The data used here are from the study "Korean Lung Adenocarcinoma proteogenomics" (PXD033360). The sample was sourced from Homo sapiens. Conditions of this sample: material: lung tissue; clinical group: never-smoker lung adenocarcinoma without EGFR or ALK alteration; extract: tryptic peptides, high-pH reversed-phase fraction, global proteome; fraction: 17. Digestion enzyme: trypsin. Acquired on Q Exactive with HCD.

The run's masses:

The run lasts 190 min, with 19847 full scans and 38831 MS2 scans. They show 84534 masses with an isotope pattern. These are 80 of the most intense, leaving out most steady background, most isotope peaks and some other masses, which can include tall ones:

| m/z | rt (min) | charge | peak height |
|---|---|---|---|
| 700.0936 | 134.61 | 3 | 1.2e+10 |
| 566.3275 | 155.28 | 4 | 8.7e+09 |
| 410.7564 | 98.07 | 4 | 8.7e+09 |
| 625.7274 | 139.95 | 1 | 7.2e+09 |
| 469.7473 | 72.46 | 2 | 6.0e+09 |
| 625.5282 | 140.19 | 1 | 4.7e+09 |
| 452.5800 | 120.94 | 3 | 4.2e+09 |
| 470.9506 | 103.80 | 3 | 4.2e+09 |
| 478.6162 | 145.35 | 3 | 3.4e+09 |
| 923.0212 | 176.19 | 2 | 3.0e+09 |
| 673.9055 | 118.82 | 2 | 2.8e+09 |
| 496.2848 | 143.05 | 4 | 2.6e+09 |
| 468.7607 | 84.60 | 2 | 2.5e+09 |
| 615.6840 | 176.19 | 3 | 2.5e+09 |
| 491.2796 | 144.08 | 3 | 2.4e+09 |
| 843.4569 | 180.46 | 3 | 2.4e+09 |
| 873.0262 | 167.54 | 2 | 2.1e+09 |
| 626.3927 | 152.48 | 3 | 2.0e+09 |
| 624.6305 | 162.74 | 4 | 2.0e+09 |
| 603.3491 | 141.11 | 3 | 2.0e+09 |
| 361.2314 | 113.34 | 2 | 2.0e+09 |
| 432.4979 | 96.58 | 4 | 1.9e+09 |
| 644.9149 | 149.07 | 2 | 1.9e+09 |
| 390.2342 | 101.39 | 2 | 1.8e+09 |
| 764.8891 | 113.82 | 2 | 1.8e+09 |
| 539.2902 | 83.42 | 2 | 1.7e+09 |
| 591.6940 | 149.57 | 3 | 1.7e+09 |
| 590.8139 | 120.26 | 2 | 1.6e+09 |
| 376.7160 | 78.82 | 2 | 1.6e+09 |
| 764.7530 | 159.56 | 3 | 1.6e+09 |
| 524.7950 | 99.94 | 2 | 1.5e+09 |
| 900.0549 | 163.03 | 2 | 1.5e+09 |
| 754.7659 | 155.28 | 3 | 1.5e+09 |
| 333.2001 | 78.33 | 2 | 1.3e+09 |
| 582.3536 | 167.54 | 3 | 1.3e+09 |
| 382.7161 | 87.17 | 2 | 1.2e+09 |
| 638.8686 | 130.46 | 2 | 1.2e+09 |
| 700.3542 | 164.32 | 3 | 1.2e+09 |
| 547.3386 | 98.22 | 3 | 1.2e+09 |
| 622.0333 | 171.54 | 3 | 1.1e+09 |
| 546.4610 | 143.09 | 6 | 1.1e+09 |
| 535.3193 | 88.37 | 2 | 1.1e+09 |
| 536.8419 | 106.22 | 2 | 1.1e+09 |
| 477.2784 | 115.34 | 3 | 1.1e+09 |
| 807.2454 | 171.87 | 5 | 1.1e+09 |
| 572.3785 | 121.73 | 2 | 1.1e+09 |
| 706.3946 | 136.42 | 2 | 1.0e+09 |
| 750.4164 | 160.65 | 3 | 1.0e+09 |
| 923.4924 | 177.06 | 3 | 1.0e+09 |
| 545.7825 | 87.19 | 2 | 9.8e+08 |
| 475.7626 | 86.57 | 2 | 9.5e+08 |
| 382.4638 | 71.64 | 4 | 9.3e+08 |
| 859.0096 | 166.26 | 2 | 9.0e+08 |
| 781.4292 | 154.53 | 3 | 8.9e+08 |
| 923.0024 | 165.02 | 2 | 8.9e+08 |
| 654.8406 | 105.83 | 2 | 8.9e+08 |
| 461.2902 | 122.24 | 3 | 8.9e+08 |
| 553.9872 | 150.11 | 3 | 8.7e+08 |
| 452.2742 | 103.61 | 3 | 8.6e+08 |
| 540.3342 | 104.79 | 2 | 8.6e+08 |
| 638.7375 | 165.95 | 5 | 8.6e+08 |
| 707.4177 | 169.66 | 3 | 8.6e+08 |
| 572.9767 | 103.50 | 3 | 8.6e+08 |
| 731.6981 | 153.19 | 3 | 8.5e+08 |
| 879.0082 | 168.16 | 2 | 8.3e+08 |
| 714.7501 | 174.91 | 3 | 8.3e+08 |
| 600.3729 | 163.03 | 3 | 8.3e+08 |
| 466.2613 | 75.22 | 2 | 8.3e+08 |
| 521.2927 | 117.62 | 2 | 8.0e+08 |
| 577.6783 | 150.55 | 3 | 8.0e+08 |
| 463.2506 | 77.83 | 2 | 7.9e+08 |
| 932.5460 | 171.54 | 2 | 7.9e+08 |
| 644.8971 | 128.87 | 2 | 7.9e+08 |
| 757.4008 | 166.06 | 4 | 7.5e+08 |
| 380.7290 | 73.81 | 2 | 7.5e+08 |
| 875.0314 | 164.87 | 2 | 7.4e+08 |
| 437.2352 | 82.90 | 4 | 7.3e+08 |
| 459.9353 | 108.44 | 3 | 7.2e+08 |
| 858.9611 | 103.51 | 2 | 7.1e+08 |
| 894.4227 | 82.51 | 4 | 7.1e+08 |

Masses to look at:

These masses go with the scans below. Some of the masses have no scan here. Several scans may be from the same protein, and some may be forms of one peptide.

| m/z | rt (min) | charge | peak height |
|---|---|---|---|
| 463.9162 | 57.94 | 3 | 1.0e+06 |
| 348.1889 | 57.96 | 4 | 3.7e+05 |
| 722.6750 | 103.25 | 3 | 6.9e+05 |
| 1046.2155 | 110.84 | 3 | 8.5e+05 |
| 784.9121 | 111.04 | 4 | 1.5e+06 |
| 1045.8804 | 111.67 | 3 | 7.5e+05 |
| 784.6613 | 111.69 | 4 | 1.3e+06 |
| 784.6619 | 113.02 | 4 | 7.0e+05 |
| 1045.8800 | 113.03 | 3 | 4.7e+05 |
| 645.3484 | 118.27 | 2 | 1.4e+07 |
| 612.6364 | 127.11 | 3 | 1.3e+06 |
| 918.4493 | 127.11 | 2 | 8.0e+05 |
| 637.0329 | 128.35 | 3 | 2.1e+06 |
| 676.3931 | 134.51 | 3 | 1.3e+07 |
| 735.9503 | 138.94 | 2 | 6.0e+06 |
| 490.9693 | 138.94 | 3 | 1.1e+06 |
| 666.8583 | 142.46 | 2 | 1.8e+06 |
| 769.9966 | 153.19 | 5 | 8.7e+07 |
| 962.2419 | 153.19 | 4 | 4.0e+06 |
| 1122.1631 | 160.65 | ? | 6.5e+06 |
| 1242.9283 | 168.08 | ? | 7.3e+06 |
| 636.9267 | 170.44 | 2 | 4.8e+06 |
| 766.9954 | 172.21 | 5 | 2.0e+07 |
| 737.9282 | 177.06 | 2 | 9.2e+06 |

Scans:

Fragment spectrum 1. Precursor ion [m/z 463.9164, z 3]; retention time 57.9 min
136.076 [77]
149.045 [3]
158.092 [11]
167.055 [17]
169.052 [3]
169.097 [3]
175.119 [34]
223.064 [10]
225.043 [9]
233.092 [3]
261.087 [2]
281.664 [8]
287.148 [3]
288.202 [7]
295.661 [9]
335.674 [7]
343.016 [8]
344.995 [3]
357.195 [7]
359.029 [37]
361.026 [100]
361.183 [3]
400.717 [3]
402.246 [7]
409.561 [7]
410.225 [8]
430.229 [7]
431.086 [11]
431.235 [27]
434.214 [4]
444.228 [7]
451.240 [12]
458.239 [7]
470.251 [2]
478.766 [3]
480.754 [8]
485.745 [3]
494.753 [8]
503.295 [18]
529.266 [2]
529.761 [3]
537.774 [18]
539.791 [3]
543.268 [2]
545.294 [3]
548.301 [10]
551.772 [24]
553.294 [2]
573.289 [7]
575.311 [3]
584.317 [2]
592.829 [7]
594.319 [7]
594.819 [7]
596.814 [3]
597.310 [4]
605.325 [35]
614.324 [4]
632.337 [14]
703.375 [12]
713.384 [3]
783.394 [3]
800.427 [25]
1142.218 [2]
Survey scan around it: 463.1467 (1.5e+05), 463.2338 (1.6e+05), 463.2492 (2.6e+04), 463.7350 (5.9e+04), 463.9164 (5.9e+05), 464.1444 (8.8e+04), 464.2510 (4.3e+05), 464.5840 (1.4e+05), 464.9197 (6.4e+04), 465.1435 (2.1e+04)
Peak assignments: {"y1 +R": 175.119, "y2 +L": 288.202, "y3 +N": 402.246, "y4 +T": 503.295, "y5 +E": 632.337, "y6 +A": 703.375, "y7 +P": 800.427, "y7 2+": 400.717, "y8 2+ +R": 478.766, "y10 3+ +NR": 409.561, "b3 +YNR": 434.214, "b4 2+ +R": 295.661, "b7 2+ +PAE": 444.228, "b8 2+ +T": 494.753, "b9 2+ +N": 551.772, "y1-NH3": 158.092, "y5-H2O": 614.324, "y7-NH3": 783.394, "y8-NH3 2+": 470.251, "y9-NH3 2+": 548.301, "y10-NH3 2+": 605.325, "b2-NH3": 261.087, "b4-NH3": 573.289, "b4-NH3 2+": 287.148, "b5-NH3 2+": 335.674, "b8-H2O 2+": 485.745, "prec-NH3 3+": 458.239, "PA internal": 169.097, "immonium Y": 136.076}
Ranking:
#1 YNRRPAETNLR 0.99
From: Glutamine synthetase (GLUL, P15104)

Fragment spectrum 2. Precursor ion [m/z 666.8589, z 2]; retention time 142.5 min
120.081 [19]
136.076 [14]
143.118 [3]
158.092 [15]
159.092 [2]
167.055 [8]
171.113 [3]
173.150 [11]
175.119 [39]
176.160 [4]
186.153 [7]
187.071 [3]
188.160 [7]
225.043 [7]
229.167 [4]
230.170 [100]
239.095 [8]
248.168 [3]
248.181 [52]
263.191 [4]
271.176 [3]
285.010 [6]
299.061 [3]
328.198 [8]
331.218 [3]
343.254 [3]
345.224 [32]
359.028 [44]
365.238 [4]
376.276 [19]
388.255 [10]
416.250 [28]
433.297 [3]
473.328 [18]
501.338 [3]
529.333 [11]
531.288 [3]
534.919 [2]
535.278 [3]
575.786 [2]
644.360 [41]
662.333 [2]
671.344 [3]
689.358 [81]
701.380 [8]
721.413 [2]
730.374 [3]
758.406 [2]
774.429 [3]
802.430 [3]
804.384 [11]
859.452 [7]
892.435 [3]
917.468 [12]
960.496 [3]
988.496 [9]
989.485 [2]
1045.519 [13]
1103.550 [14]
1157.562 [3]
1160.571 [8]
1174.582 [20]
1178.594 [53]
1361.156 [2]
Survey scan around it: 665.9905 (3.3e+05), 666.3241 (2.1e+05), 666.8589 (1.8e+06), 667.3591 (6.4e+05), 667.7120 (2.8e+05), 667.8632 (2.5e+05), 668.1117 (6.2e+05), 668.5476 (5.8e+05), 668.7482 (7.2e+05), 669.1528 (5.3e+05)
Peak assignments: {"y1 +R": 175.119, "y3 +GL": 345.224, "y5 +GE": 531.288, "y7 +GT": 689.358, "y8 +D": 804.384, "y9 +I": 917.468, "b1 +[TMT6plex]-W": 416.250, "b2 +I": 529.333, "b3 +D": 644.360, "b4 +G": 701.380, "b5 +T": 802.430, "b6 +G": 859.452, "b7 +E": 988.496, "b8 +G": 1045.519, "y1-NH3": 158.092, "y2-NH3": 271.176, "y3-NH3": 328.198, "y7-H2O": 671.344, "a1": 388.255, "a2": 501.338, "a5": 774.429, "a7": 960.496, "GL-CO internal": 143.118, "GL internal": 171.113, "GE internal": 187.071, "immonium W": 159.092, "cleaved tag": 230.170}
Ranking:
#1 [TMT6plex]-WIDGTGEGLR 0.99
From: Glutamine synthetase (GLUL, P15104)

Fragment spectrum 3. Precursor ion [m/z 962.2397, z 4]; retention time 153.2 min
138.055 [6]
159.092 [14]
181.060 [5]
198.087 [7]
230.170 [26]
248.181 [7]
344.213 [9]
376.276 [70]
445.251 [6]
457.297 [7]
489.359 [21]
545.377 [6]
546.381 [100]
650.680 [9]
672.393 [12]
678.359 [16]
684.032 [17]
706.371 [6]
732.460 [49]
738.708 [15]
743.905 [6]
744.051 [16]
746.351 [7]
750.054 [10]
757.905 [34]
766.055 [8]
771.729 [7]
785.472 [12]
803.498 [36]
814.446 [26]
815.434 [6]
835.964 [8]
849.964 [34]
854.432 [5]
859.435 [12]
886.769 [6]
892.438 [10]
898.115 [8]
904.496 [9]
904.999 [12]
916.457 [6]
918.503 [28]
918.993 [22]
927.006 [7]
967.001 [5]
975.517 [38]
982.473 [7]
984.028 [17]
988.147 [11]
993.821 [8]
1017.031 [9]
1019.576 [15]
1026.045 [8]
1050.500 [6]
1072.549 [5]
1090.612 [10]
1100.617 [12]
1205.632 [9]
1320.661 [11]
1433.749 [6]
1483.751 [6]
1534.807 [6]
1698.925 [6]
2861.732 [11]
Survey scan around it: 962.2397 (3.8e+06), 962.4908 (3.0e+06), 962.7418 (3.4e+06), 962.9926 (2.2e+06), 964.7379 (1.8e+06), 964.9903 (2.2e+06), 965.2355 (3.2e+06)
Peak assignments: {"y1 +K[TMT6plex]": 376.276, "y2 +I": 489.359, "y3 +G": 546.381, "y4 +W": 732.460, "y5 +A": 803.498, "y7 +TD": 1019.576, "y8 +A": 1090.612, "y9 +D": 1205.632, "y10 +D": 1320.661, "y11 +L": 1433.749, "y12 +T": 1534.807, "b1 +[TMT6plex]-N": 344.213, "b2 +L": 457.297, "b4 +SQ": 672.393, "b5 +I": 785.472, "b8 +LSD": 1100.617, "b11 2+ +REE": 757.905, "b12 2+ +I": 814.446, "b13 +A": 1698.925, "b13 2+": 849.964, "b14 2+ +H": 918.503, "b15 2+ +N": 975.517, "b15 3+": 650.680, "b15-NH3 2+": 967.001, "immonium W": 159.092, "cleaved tag": 230.170}
Ranking:
#1 [TMT6plex]-NLSQILSDREEIAHNM[Oxidation]QSTLDDATDAWGIK[TMT6plex] 0.99
From: Stomatin (STOM, P27105)

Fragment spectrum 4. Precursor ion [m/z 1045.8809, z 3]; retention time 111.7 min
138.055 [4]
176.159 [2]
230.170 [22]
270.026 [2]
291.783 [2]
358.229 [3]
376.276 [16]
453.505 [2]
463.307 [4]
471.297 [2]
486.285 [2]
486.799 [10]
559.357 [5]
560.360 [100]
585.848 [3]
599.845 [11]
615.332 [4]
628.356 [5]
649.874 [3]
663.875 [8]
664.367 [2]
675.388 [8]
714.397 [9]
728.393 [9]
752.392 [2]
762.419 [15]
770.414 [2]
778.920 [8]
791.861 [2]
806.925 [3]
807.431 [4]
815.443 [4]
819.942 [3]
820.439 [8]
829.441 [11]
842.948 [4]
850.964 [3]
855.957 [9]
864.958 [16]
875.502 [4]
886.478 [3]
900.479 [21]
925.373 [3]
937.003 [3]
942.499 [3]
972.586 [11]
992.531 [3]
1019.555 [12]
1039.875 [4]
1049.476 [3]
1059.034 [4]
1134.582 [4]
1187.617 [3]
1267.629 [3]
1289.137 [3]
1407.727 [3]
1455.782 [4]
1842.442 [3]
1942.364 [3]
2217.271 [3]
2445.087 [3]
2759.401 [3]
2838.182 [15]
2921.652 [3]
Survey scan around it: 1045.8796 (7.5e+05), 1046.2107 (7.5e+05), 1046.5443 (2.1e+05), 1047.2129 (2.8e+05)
Peak assignments: {"y1 +K[TMT6plex]": 376.276, "y2 +S": 463.307, "y3 +P": 560.360, "y4 +D": 675.388, "y5 +S": 762.419, "y6 +L": 875.502, "y8 +GS": 1019.555, "y9 +N[Deamidated]": 1134.582, "y12 +ATT": 1407.727, "b1 +[TMT6plex]-Q": 358.229, "b2 +Q": 486.285, "b3 +E": 615.332, "b4 +K[TMT6plex]": 972.586, "b4 2+": 486.799, "b6 2+ +PE": 599.845, "b7 2+ +G": 628.356, "b8 2+ +A": 663.875, "b9 +E": 1455.782, "b9 2+": 728.393, "b10 2+ +T": 778.920, "b11 2+ +T": 829.441, "b12 2+ +A": 864.958, "b13 2+ +A": 900.479, "b16 2+ +TTN[Deamidated]": 1059.034, "b19 2+ +GSL": 1187.617, "b11-H2O 2+": 820.439, "b12-H2O 2+": 855.957, "b14-NH3 2+": 942.499, "b15-H2O 2+": 992.531, "prec-H2O 3+": 1039.875, "cleaved tag": 230.170}
Ranking:
#1 [TMT6plex]-QQEK[TMT6plex]PEGAETTAATTN[Deamidated]GSLSDPSK[TMT6plex] 0.99
From: LIM and cysteine-rich domains protein 1 (LMCD1, Q9NZU5)

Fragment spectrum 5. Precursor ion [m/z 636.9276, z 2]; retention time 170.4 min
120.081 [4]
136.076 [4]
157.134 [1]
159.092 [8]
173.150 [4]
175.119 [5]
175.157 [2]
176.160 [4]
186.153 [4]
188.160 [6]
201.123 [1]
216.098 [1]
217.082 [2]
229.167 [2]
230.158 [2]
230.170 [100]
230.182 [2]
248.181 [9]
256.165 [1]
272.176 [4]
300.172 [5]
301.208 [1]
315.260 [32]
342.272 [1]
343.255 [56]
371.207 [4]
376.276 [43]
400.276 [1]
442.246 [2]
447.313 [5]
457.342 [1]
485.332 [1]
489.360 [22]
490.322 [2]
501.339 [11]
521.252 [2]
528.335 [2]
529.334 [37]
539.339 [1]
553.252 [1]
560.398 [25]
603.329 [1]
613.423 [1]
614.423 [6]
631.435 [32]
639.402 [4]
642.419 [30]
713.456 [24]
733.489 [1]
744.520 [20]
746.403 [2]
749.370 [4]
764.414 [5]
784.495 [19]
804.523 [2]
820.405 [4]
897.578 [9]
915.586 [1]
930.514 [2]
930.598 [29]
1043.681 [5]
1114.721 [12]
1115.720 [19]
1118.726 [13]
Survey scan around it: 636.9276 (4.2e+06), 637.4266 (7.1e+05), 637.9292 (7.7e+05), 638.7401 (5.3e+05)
Peak assignments: {"y1 +K[TMT6plex]": 376.276, "y2 +L": 489.360, "y3 +A": 560.398, "y4 +A": 631.435, "y5 +L": 744.520, "y6 +W": 930.598, "b1 +[TMT6plex]-L": 343.255, "b2 +W": 529.334, "b3 +L": 642.419, "b4 +A": 713.456, "b5 +A": 784.495, "b6 +L": 897.578, "y4-H2O": 613.423, "a1": 315.260, "a2": 501.339, "a3": 614.423, "LAA internal": 256.165, "WL-CO internal": 272.176, "WL internal": 300.172, "WLA internal": 371.207, "WLAA internal": 442.246, "immonium W": 159.092, "cleaved tag": 230.170}
Ranking:
#1 [TMT6plex]-LWLAALK[TMT6plex] 0.99
From: HEAT repeat-containing protein 5B (HEATR5B, Q9P2D3)

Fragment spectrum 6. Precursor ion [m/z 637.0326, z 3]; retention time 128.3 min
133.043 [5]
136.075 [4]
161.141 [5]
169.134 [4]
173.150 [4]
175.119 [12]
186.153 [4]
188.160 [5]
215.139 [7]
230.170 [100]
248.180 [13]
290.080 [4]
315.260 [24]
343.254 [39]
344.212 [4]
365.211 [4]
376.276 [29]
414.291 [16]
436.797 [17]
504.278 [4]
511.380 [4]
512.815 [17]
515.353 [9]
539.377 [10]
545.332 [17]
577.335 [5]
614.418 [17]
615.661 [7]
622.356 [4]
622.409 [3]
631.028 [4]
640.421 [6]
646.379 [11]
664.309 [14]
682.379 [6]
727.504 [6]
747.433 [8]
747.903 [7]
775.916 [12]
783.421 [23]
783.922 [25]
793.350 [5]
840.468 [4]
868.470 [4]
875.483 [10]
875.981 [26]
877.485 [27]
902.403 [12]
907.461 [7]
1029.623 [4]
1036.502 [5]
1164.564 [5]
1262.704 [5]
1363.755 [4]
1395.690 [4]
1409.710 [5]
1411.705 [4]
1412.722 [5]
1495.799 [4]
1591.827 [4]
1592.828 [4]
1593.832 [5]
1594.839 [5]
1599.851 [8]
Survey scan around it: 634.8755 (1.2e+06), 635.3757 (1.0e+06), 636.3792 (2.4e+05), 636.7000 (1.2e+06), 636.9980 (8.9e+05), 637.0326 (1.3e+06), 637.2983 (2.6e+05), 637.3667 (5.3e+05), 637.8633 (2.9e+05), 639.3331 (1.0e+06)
Peak assignments: {"y1 +K[TMT6plex]": 376.276, "y5 2+": 436.797, "y8 +TC[Carbamidomethyl]E": 1262.704, "y9 +T": 1363.755, "y9 2+": 682.379, "y10 2+ +M": 747.903, "y11 2+ +A": 783.421, "b1 +[TMT6plex]-I": 343.254, "b2 +A": 414.291, "b3 +M": 545.332, "b4 +T": 646.379, "b5 +T": 747.433, "b6 +C[Carbamidomethyl]": 907.461, "b7 +E": 1036.502, "b8 +Q": 1164.564, "y2-NH3": 515.353, "y3-NH3": 614.418, "y4-NH3": 727.504, "a1": 315.260, "prec-NH3 3+": 631.028, "immonium C(cam)": 133.043, "cleaved tag": 230.170, "y11 2+ iso1": 783.922}
Ranking:
#1 [TMT6plex]-IAMTTC[Carbamidomethyl]EQIVRK[TMT6plex] selected as M+1 0.99
From: CCR4-NOT transcription complex subunit 1 (CNOT1, A5YKK6)

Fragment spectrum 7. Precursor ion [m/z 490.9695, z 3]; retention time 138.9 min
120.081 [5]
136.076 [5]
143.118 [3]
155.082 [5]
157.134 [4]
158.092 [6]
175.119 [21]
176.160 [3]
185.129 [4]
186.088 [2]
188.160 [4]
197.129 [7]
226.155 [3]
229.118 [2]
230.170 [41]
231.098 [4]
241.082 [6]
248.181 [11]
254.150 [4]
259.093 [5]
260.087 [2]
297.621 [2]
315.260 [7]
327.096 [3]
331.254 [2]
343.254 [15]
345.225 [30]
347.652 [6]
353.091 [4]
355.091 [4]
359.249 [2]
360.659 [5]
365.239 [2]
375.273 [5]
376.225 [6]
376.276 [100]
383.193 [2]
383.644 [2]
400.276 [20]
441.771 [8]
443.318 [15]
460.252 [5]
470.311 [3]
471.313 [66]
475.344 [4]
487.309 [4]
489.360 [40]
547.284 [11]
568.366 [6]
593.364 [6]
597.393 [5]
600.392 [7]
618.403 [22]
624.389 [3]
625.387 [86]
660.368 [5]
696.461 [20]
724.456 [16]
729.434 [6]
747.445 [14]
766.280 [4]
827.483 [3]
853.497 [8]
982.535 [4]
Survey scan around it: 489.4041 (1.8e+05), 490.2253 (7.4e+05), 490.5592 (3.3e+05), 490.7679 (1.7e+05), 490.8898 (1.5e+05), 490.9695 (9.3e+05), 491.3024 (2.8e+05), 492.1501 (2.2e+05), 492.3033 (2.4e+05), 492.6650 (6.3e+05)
Peak assignments: {"y1 +K[TMT6plex]": 376.276, "y2 +I": 489.360, "y3 +E": 618.403, "y4 +E": 747.445, "b1 +[TMT6plex]-I": 343.254, "b2 +G": 400.276, "b3 +A": 471.313, "b4 +P": 568.366, "b5 +G": 625.387, "b6 +V": 724.456, "b7 +E": 853.497, "b8 +E": 982.535, "y1-NH3": 359.249, "y3-H2O": 600.392, "y4-H2O": 729.434, "a1": 315.260, "a3": 443.318, "a5": 597.393, "a6": 696.461, "PG internal": 155.082, "VE internal": 229.118, "EE-CO internal": 231.098, "EE-H2O internal": 241.082, "PGV internal": 254.150, "EE internal": 259.093, "PGVE internal": 383.193, "cleaved tag": 230.170}
Ranking:
#1 [TMT6plex]-IGAPGVEEIK[TMT6plex] 0.99
From: Serine/threonine-protein kinase 38 (STK38, Q15208)

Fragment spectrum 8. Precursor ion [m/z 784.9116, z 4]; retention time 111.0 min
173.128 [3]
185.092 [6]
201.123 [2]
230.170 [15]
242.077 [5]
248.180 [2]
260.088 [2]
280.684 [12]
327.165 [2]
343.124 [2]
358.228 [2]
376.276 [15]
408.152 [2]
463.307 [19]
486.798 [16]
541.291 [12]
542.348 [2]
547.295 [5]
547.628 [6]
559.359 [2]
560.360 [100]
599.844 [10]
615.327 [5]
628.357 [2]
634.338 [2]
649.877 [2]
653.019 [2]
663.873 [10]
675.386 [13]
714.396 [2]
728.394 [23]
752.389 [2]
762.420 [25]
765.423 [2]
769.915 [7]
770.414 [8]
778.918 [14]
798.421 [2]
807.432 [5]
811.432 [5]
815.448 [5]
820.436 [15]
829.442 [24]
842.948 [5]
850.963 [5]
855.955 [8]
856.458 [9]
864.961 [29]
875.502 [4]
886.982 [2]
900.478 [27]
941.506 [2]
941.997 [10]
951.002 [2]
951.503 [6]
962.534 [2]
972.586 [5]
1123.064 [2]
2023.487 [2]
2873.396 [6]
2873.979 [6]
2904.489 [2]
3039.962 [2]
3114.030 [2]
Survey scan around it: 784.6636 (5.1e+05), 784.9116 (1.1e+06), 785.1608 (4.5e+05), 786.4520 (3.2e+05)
Peak assignments: {"y1 +K[TMT6plex]": 376.276, "y2 +S": 463.307, "y3 +P": 560.360, "y3 2+": 280.684, "y4 +D": 675.386, "y5 +S": 762.420, "y6 +L": 875.502, "y7 +S": 962.534, "b1 +[TMT6plex]-Q": 358.228, "b3 +QE": 615.327, "b4 +K[TMT6plex]": 972.586, "b4 2+": 486.798, "b6 2+ +PE": 599.844, "b7 2+ +G": 628.357, "b8 2+ +A": 663.873, "b9 2+ +E": 728.394, "b10 2+ +T": 778.918, "b11 2+ +T": 829.442, "b12 2+ +A": 864.961, "b13 2+ +A": 900.478, "b14 2+ +T": 951.002, "y3-H2O": 542.348, "b10-H2O 2+": 769.915, "b11-H2O 2+": 820.436, "b12-H2O 2+": 855.955, "b14-H2O 2+": 941.997, "SL-CO internal": 173.128, "PS internal": 185.092, "SL internal": 201.123, "N[Deamidated]GS-H2O internal": 242.077, "N[Deamidated]GS internal": 260.088, "cleaved tag": 230.170, "b10-H2O 2+ iso1": 770.414, "b12-H2O 2+ iso1": 856.458, "b14 2+ iso1": 951.503}
Ranking:
#1 [TMT6plex]-QQEK[TMT6plex]PEGAETTAATTN[Deamidated]GSLSDPSK[TMT6plex] selected as M+1 0.90
From: LIM and cysteine-rich domains protein 1 (LMCD1, Q9NZU5)

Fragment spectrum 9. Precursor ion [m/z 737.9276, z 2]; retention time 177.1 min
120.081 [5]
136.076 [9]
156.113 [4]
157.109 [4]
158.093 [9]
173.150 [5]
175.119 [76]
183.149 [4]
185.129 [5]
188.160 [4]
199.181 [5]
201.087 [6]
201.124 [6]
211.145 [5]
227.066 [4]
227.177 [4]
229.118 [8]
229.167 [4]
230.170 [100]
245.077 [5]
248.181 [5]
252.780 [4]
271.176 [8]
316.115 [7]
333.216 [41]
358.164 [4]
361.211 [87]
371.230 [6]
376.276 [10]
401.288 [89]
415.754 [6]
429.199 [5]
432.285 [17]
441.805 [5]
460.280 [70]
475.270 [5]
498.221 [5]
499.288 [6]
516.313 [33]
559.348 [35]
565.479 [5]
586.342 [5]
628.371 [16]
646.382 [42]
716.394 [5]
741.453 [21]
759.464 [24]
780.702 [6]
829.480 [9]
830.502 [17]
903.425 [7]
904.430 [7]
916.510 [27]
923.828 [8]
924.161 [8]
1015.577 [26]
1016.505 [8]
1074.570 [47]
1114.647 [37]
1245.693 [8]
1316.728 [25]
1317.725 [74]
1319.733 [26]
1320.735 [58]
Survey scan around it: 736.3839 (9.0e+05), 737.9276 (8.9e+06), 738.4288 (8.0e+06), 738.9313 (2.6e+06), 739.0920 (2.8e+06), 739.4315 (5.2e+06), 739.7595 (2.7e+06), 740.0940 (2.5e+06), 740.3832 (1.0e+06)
Peak assignments: {"y1 +R": 175.119, "y3 +LL": 401.288, "y4 +D": 516.313, "y6 +AE": 716.394, "y7 +I": 829.480, "y8 +S": 916.510, "y9 +V": 1015.577, "y10 +V": 1114.647, "b1 +[TMT6plex]-M": 361.211, "b2 +V": 460.280, "b3 +V": 559.348, "b4 +S": 646.382, "b5 +I": 759.464, "b6 +A": 830.502, "b8 +ED": 1074.570, "y1-H2O": 157.109, "y1-NH3": 158.093, "y2-NH3": 271.176, "y4-NH3": 499.288, "b4-H2O": 628.371, "b5-H2O": 741.453, "a1": 333.216, "a2": 432.285, "IA internal": 185.129, "LL-CO internal": 199.181, "AE internal": 201.087, "SI internal": 201.124, "ED-H2O internal": 227.066, "LL internal": 227.177, "DL internal": 229.118, "ED internal": 245.077, "AED internal": 316.115, "EDL internal": 358.164, "VSIA internal": 371.230, "IAED internal": 429.199, "cleaved tag": 230.170}
Ranking:
#1 [TMT6plex]-MVVSIAEDLLR 0.99
From: HEAT repeat-containing protein 5B (HEATR5B, Q9P2D3)

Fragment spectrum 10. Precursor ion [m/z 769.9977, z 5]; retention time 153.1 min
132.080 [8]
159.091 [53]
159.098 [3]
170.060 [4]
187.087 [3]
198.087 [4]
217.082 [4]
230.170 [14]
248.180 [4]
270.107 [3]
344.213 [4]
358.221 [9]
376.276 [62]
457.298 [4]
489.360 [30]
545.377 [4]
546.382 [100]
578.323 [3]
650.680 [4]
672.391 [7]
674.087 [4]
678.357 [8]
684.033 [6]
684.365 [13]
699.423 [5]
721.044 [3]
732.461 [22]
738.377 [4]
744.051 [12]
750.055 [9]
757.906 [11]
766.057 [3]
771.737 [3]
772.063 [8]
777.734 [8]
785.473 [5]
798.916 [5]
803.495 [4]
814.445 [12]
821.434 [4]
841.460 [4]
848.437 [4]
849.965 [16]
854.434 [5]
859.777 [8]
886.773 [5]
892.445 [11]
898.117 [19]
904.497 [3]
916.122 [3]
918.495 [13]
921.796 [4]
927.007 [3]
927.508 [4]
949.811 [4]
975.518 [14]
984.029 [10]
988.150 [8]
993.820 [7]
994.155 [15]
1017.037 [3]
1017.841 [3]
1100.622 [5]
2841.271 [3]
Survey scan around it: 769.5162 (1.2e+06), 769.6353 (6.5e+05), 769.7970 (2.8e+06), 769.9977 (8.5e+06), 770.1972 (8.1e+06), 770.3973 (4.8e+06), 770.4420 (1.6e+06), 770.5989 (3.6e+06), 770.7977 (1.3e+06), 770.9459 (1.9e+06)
Same neutral mass as scan 3, at another charge and at about the same time. Recurring here: scan 3's b14 2+, b15 2+, b15 3+, y1, y2, y3, y4 and y5.
Peak assignments: {"y1 +K[TMT6plex]": 376.276, "y2 +I": 489.360, "y3 +G": 546.382, "y4 +W": 732.461, "y5 +A": 803.495, "y22 3+": 916.122, "b1 +[TMT6plex]-N": 344.213, "b2 +L": 457.298, "b4 +SQ": 672.391, "b5 +I": 785.473, "b8 +LSD": 1100.622, "b11 2+ +REE": 757.906, "b12 2+ +I": 814.445, "b13 2+ +A": 849.965, "b14 2+ +H": 918.495, "b15 2+ +N": 975.518, "b15 3+": 650.680, "y4-NH3 2+": 358.221, "b13-NH3 2+": 841.460, "TD internal": 217.082, "immonium W": 159.091, "cleaved tag": 230.170}
Ranking:
#1 [TMT6plex]-NLSQILSDREEIAHNM[Oxidation]QSTLDDATDAWGIK[TMT6plex] 0.90
From: Stomatin (STOM, P27105)

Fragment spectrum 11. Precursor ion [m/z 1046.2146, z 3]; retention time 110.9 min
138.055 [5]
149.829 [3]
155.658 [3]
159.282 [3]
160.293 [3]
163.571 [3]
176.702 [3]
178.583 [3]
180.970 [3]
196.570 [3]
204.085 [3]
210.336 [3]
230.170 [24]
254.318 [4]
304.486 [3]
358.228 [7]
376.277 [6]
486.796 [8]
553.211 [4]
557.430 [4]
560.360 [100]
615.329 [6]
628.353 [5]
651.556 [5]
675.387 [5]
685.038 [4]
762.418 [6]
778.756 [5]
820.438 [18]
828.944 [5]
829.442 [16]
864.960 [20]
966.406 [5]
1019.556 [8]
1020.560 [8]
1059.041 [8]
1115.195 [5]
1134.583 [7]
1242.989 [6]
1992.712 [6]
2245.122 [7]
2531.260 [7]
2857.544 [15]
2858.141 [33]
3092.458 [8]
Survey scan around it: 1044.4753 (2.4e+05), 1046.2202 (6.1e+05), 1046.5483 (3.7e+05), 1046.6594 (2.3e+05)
Peak assignments: {"y1 +K[TMT6plex]": 376.277, "y3 +PS": 560.360, "y4 +D": 675.387, "y5 +S": 762.418, "y8 +GSL": 1019.556, "y9 +N[Deamidated]": 1134.583, "b1 +[TMT6plex]-Q": 358.228, "b3 +QE": 615.329, "b4 2+ +K[TMT6plex]": 486.796, "b7 2+ +PEG": 628.353, "b11 2+": 829.442, "b12 2+ +A": 864.960, "b16 2+": 1059.041, "b11-H2O 2+": 820.438, "cleaved tag": 230.170, "y8 iso1": 1020.560}
Ranking:
#1 [TMT6plex]-QQEK[TMT6plex]PEGAETTAATTN[Deamidated]GSLSDPSK[TMT6plex] selected as M+1 0.90
From: LIM and cysteine-rich domains protein 1 (LMCD1, Q9NZU5)

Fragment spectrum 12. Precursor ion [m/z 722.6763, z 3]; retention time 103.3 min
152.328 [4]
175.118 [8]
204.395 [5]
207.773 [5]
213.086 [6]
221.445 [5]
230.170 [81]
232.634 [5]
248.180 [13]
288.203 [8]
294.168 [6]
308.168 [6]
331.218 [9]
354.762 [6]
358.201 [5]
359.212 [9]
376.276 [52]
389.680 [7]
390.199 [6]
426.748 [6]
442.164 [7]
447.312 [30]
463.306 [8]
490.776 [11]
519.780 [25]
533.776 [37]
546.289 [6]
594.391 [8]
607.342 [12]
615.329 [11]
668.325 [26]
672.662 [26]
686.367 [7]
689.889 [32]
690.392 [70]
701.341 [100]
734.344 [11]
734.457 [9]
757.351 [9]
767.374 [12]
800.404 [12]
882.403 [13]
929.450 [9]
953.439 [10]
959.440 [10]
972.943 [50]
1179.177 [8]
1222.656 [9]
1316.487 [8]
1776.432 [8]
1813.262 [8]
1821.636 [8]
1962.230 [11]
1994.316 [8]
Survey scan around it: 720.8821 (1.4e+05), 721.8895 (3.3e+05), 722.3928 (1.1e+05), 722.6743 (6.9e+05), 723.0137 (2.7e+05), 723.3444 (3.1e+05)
Peak assignments: {"y1 +R": 175.118, "y2 +L": 288.203, "y4 +EE": 546.289, "b3 +[TMT6plex]-QQE": 615.329, "b4 +A": 686.367, "b5 +N": 800.404, "b6 +E": 929.450, "cleaved tag": 230.170}
Ranking:
#1 [TMT6plex]-QQEANETLAEM[Oxidation]EEELR selected as M+1 0.75
From: Vesicle transport through interaction with t-SNAREs homolog 1B (VTI1B, Q9UEU0), if the peptide is right

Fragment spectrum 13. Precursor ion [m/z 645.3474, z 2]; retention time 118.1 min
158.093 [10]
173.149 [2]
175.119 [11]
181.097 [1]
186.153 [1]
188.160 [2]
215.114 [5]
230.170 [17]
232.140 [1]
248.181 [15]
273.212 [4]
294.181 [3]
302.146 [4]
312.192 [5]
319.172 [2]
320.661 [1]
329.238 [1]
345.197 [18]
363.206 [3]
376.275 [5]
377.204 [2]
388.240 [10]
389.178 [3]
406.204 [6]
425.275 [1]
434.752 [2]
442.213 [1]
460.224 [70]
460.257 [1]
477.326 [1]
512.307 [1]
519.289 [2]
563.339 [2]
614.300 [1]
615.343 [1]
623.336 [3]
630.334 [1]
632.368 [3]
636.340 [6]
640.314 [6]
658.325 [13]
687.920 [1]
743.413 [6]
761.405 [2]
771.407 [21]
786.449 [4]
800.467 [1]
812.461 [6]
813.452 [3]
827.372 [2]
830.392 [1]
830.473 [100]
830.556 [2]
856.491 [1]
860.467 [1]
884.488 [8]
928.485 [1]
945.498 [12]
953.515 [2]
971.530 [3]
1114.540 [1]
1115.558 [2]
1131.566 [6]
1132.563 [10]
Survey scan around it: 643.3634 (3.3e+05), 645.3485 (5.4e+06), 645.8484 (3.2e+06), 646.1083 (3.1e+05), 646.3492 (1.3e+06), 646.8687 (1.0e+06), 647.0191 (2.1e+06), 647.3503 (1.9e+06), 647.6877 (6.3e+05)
Peak assignments: {"y1 +R": 175.119, "y2 +G": 232.140, "y3 +S": 319.172, "y4 +S": 406.204, "y5 +L": 519.289, "y6 +L": 632.368, "y8 +PT": 830.473, "y9 +D": 945.498, "b1 +[TMT6plex]-D": 345.197, "b2 +D": 460.224, "b4 +PT": 658.325, "b5 +L": 771.407, "b6 +L": 884.488, "b7 +S": 971.530, "y1-NH3": 158.093, "y2-NH3": 215.114, "y3-NH3": 302.146, "y4-NH3": 389.178, "y6-NH3": 615.343, "y8-H2O": 812.461, "y8-NH3": 813.452, "b2-H2O": 442.213, "b4-H2O": 640.314, "b7-H2O": 953.515, "a4": 630.334, "a5": 743.413, "prec-H2O 2+": 636.340, "PTL-H2O internal": 294.181, "PTL internal": 312.192, "PTLL internal": 425.275, "PTLLS internal": 512.307, "cleaved tag": 230.170}
Ranking:
#1 [TMT6plex]-DDPTLLSSGR 0.99
From: Protein-L-isoaspartate(D-aspartate) O-methyltransferase (PCMT1, P22061)

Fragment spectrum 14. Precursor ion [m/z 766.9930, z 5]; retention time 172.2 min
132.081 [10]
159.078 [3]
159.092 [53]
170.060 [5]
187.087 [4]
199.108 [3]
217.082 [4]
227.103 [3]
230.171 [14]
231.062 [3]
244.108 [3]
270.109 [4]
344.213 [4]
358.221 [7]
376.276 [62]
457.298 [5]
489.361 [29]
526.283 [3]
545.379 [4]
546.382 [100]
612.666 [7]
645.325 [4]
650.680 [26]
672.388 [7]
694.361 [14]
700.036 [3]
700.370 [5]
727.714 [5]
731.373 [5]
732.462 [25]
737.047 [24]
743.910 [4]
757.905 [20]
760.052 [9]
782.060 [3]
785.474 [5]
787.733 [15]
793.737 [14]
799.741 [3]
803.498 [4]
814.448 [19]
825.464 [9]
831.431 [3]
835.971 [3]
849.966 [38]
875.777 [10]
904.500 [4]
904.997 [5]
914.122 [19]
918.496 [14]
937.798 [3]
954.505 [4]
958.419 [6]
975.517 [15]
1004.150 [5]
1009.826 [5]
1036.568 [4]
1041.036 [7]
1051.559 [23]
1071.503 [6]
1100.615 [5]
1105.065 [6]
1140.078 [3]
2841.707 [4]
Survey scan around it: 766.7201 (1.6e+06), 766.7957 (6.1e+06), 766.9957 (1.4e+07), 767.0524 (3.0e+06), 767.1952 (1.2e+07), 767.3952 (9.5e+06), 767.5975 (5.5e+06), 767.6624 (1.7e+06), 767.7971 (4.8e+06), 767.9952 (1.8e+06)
Peak assignments: {"y1 +K[TMT6plex]": 376.276, "y2 +I": 489.361, "y3 +G": 546.382, "y4 +W": 732.462, "y5 +A": 803.498, "b1 +[TMT6plex]-N": 344.213, "b2 +L": 457.298, "b4 +SQ": 672.388, "b5 +I": 785.474, "b8 +LSD": 1100.615, "b11 2+ +REE": 757.905, "b12 2+ +I": 814.448, "b13 2+ +A": 849.966, "b14 2+ +H": 918.496, "b14 3+": 612.666, "b15 2+ +N": 975.517, "b15 3+": 650.680, "b16 2+ +M": 1041.036, "b16 3+": 694.361, "b17 2+ +Q": 1105.065, "b17 3+": 737.047, "b19 3+ +ST": 799.741, "b21 3+ +LD": 875.777, "b22 3+ +D": 914.122, "b23 3+ +A": 937.798, "b25 3+ +TD": 1009.826, "y4-NH3 2+": 358.221, "b18-NH3 2+": 1140.078, "TD internal": 217.082, "DD internal": 231.062, "WG internal": 244.108, "immonium W": 159.092, "cleaved tag": 230.171}
Ranking:
#1 [TMT6plex]-NLSQILSDREEIAHNMQSTLDDATDAWGIK[TMT6plex] selected as M+1 0.99
From: Stomatin (STOM, P27105)

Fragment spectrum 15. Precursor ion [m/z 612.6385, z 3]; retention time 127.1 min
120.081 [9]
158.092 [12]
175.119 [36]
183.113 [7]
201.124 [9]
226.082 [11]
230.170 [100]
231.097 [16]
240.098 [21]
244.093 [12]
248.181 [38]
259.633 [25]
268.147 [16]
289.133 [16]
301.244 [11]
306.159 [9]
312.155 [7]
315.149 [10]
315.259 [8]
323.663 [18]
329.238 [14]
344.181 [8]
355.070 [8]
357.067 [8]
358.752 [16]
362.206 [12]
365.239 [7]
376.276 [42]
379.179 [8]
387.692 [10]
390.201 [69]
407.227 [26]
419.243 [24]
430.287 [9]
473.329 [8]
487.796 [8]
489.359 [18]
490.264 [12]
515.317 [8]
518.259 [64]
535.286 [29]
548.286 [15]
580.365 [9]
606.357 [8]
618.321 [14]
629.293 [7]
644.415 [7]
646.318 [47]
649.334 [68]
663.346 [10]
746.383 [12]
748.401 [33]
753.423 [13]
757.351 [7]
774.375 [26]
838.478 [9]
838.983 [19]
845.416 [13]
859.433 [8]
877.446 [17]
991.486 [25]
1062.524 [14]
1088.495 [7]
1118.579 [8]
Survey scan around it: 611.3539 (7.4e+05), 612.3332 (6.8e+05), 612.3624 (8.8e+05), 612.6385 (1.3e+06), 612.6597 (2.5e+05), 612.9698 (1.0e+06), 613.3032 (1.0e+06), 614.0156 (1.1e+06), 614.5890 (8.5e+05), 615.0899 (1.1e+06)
Peak assignments: {"y1 +R": 175.119, "y2 +M": 306.159, "y3 +I": 419.243, "y4 +E": 548.286, "y5 +T": 649.334, "y6 +V": 748.401, "y7 +E": 877.446, "y8 +N": 991.486, "y9 +A": 1062.524, "b1 +[TMT6plex]-C[Carbamidomethyl]": 390.201, "b2 +Q": 518.259, "b3 +Q": 646.318, "b4 +Q": 774.375, "b5 +A": 845.416, "b7 +NE": 1088.495, "y1-NH3": 158.092, "y2-NH3": 289.133, "y7-H2O": 859.433, "b3-NH3": 629.293, "b4-NH3": 757.351, "a1": 362.206, "a2": 490.264, "a3": 618.321, "a4": 746.383, "VT-H2O internal": 183.113, "VT internal": 201.124, "NE-H2O internal": 226.082, "TE internal": 231.097, "NE internal": 244.093, "TEI internal": 344.181, "cleaved tag": 230.170}
Ranking:
#1 [TMT6plex]-C[Carbamidomethyl]QQQANEVTEIMR 0.99
From: Vesicle-associated membrane protein 5 (VAMP5, O95183)

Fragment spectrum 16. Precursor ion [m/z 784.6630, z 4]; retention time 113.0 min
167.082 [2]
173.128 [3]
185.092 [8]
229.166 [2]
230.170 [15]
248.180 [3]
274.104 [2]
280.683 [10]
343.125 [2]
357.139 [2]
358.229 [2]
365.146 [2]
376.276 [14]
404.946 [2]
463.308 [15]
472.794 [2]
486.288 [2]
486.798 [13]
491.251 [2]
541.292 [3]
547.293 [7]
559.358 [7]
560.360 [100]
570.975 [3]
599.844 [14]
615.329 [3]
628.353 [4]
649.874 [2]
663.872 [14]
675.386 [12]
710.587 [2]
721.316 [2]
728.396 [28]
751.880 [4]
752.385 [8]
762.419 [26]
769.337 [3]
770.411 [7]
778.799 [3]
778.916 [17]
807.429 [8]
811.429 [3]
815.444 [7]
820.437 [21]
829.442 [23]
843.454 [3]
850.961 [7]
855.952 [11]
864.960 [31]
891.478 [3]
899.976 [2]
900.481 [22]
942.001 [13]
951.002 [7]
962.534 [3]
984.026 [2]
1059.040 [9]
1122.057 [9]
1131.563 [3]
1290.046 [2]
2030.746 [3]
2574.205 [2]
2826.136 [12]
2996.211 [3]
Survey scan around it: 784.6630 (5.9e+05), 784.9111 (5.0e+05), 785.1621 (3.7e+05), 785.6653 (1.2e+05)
Same neutral mass as scan 4, at another charge. Recurring here: scan 4's b12 2+, b13 2+, b16 2+, y1, y2, y3, y4 and y5.
Peak assignments: {"y1 +K[TMT6plex]": 376.276, "y2 +S": 463.308, "y3 +P": 560.360, "y3 2+": 280.683, "y4 +D": 675.386, "y5 +S": 762.419, "y7 +SL": 962.534, "b1 +[TMT6plex]-Q": 358.229, "b2 +Q": 486.288, "b3 +E": 615.329, "b4 2+ +K[TMT6plex]": 486.798, "b6 2+ +PE": 599.844, "b7 2+ +G": 628.353, "b8 2+ +A": 663.872, "b9 2+ +E": 728.396, "b10 2+ +T": 778.916, "b11 2+ +T": 829.442, "b12 2+ +A": 864.960, "b13 2+ +A": 900.481, "b14 2+ +T": 951.002, "b16 2+ +TN[Deamidated]": 1059.040, "b10-NH3 2+": 770.411, "b11-H2O 2+": 820.437, "b12-H2O 2+": 855.952, "b13-H2O 2+": 891.478, "b14-H2O 2+": 942.001, "b18-H2O 2+": 1122.057, "PS-H2O internal": 167.082, "PS internal": 185.092, "TN[Deamidated]G internal": 274.104, "cleaved tag": 230.170}
Ranking:
#1 [TMT6plex]-QQEK[TMT6plex]PEGAETTAATTN[Deamidated]GSLSDPSK[TMT6plex] 0.90
From: LIM and cysteine-rich domains protein 1 (LMCD1, Q9NZU5)

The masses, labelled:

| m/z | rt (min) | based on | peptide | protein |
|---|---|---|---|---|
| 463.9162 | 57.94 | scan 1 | YNRRPAETNLR | GLUL |
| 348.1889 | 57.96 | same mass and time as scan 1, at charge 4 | YNRRPAETNLR | GLUL |
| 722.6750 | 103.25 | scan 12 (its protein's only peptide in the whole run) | [TMT6plex]-QQEANETLAEM[Oxidation]EEELR selected as M+1 (uncertain) | VTI1B, if the peptide is right (rests on one peptide) |
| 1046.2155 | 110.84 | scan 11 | [TMT6plex]-QQEK[TMT6plex]PEGAETTAATTN[Deamidated]GSLSDPSK[TMT6plex] selected as M+1 | LMCD1 |
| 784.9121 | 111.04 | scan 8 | [TMT6plex]-QQEK[TMT6plex]PEGAETTAATTN[Deamidated]GSLSDPSK[TMT6plex] selected as M+1 | LMCD1 |
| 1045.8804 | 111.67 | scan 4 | [TMT6plex]-QQEK[TMT6plex]PEGAETTAATTN[Deamidated]GSLSDPSK[TMT6plex] | LMCD1 |
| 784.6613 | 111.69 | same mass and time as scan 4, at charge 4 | [TMT6plex]-QQEK[TMT6plex]PEGAETTAATTN[Deamidated]GSLSDPSK[TMT6plex] | LMCD1 |
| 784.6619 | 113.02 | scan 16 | [TMT6plex]-QQEK[TMT6plex]PEGAETTAATTN[Deamidated]GSLSDPSK[TMT6plex] | LMCD1 |
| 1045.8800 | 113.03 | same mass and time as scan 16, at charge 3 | [TMT6plex]-QQEK[TMT6plex]PEGAETTAATTN[Deamidated]GSLSDPSK[TMT6plex] | LMCD1 |
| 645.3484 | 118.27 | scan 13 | [TMT6plex]-DDPTLLSSGR | PCMT1 |
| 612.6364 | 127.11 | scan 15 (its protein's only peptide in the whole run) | [TMT6plex]-C[Carbamidomethyl]QQQANEVTEIMR | VAMP5 (rests on one peptide) |
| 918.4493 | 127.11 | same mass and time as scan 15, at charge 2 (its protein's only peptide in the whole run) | [TMT6plex]-C[Carbamidomethyl]QQQANEVTEIMR | VAMP5 (rests on one peptide) |
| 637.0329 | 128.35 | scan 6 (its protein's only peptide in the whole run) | [TMT6plex]-IAMTTC[Carbamidomethyl]EQIVRK[TMT6plex] selected as M+1 | CNOT1 (rests on one peptide) |
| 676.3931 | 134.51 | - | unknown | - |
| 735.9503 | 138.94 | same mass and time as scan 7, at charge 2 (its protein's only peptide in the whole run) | [TMT6plex]-IGAPGVEEIK[TMT6plex] | STK38 (rests on one peptide) |
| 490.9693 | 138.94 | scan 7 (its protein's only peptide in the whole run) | [TMT6plex]-IGAPGVEEIK[TMT6plex] | STK38 (rests on one peptide) |
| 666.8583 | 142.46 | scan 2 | [TMT6plex]-WIDGTGEGLR | GLUL |
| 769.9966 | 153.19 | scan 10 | [TMT6plex]-NLSQILSDREEIAHNM[Oxidation]QSTLDDATDAWGIK[TMT6plex] | STOM |
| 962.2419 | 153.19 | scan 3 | [TMT6plex]-NLSQILSDREEIAHNM[Oxidation]QSTLDDATDAWGIK[TMT6plex] | STOM |
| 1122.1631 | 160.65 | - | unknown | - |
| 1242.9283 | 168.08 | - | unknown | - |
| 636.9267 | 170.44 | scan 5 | [TMT6plex]-LWLAALK[TMT6plex] | HEATR5B |
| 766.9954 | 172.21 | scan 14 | [TMT6plex]-NLSQILSDREEIAHNMQSTLDDATDAWGIK[TMT6plex] selected as M+1 | STOM |
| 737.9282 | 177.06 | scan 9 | [TMT6plex]-MVVSIAEDLLR | HEATR5B |

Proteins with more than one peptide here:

- Scans 1 and 2: 2 peptides of Glutamine synthetase (GLUL, P15104). These scans cover residues 32-41 and 104-114 of its 373 residues.
- Scans 5 and 9: 2 peptides of HEAT repeat-containing protein 5B (HEATR5B, Q9P2D3). These scans cover residues 529-539 and 1483-1489 of its 2071 residues.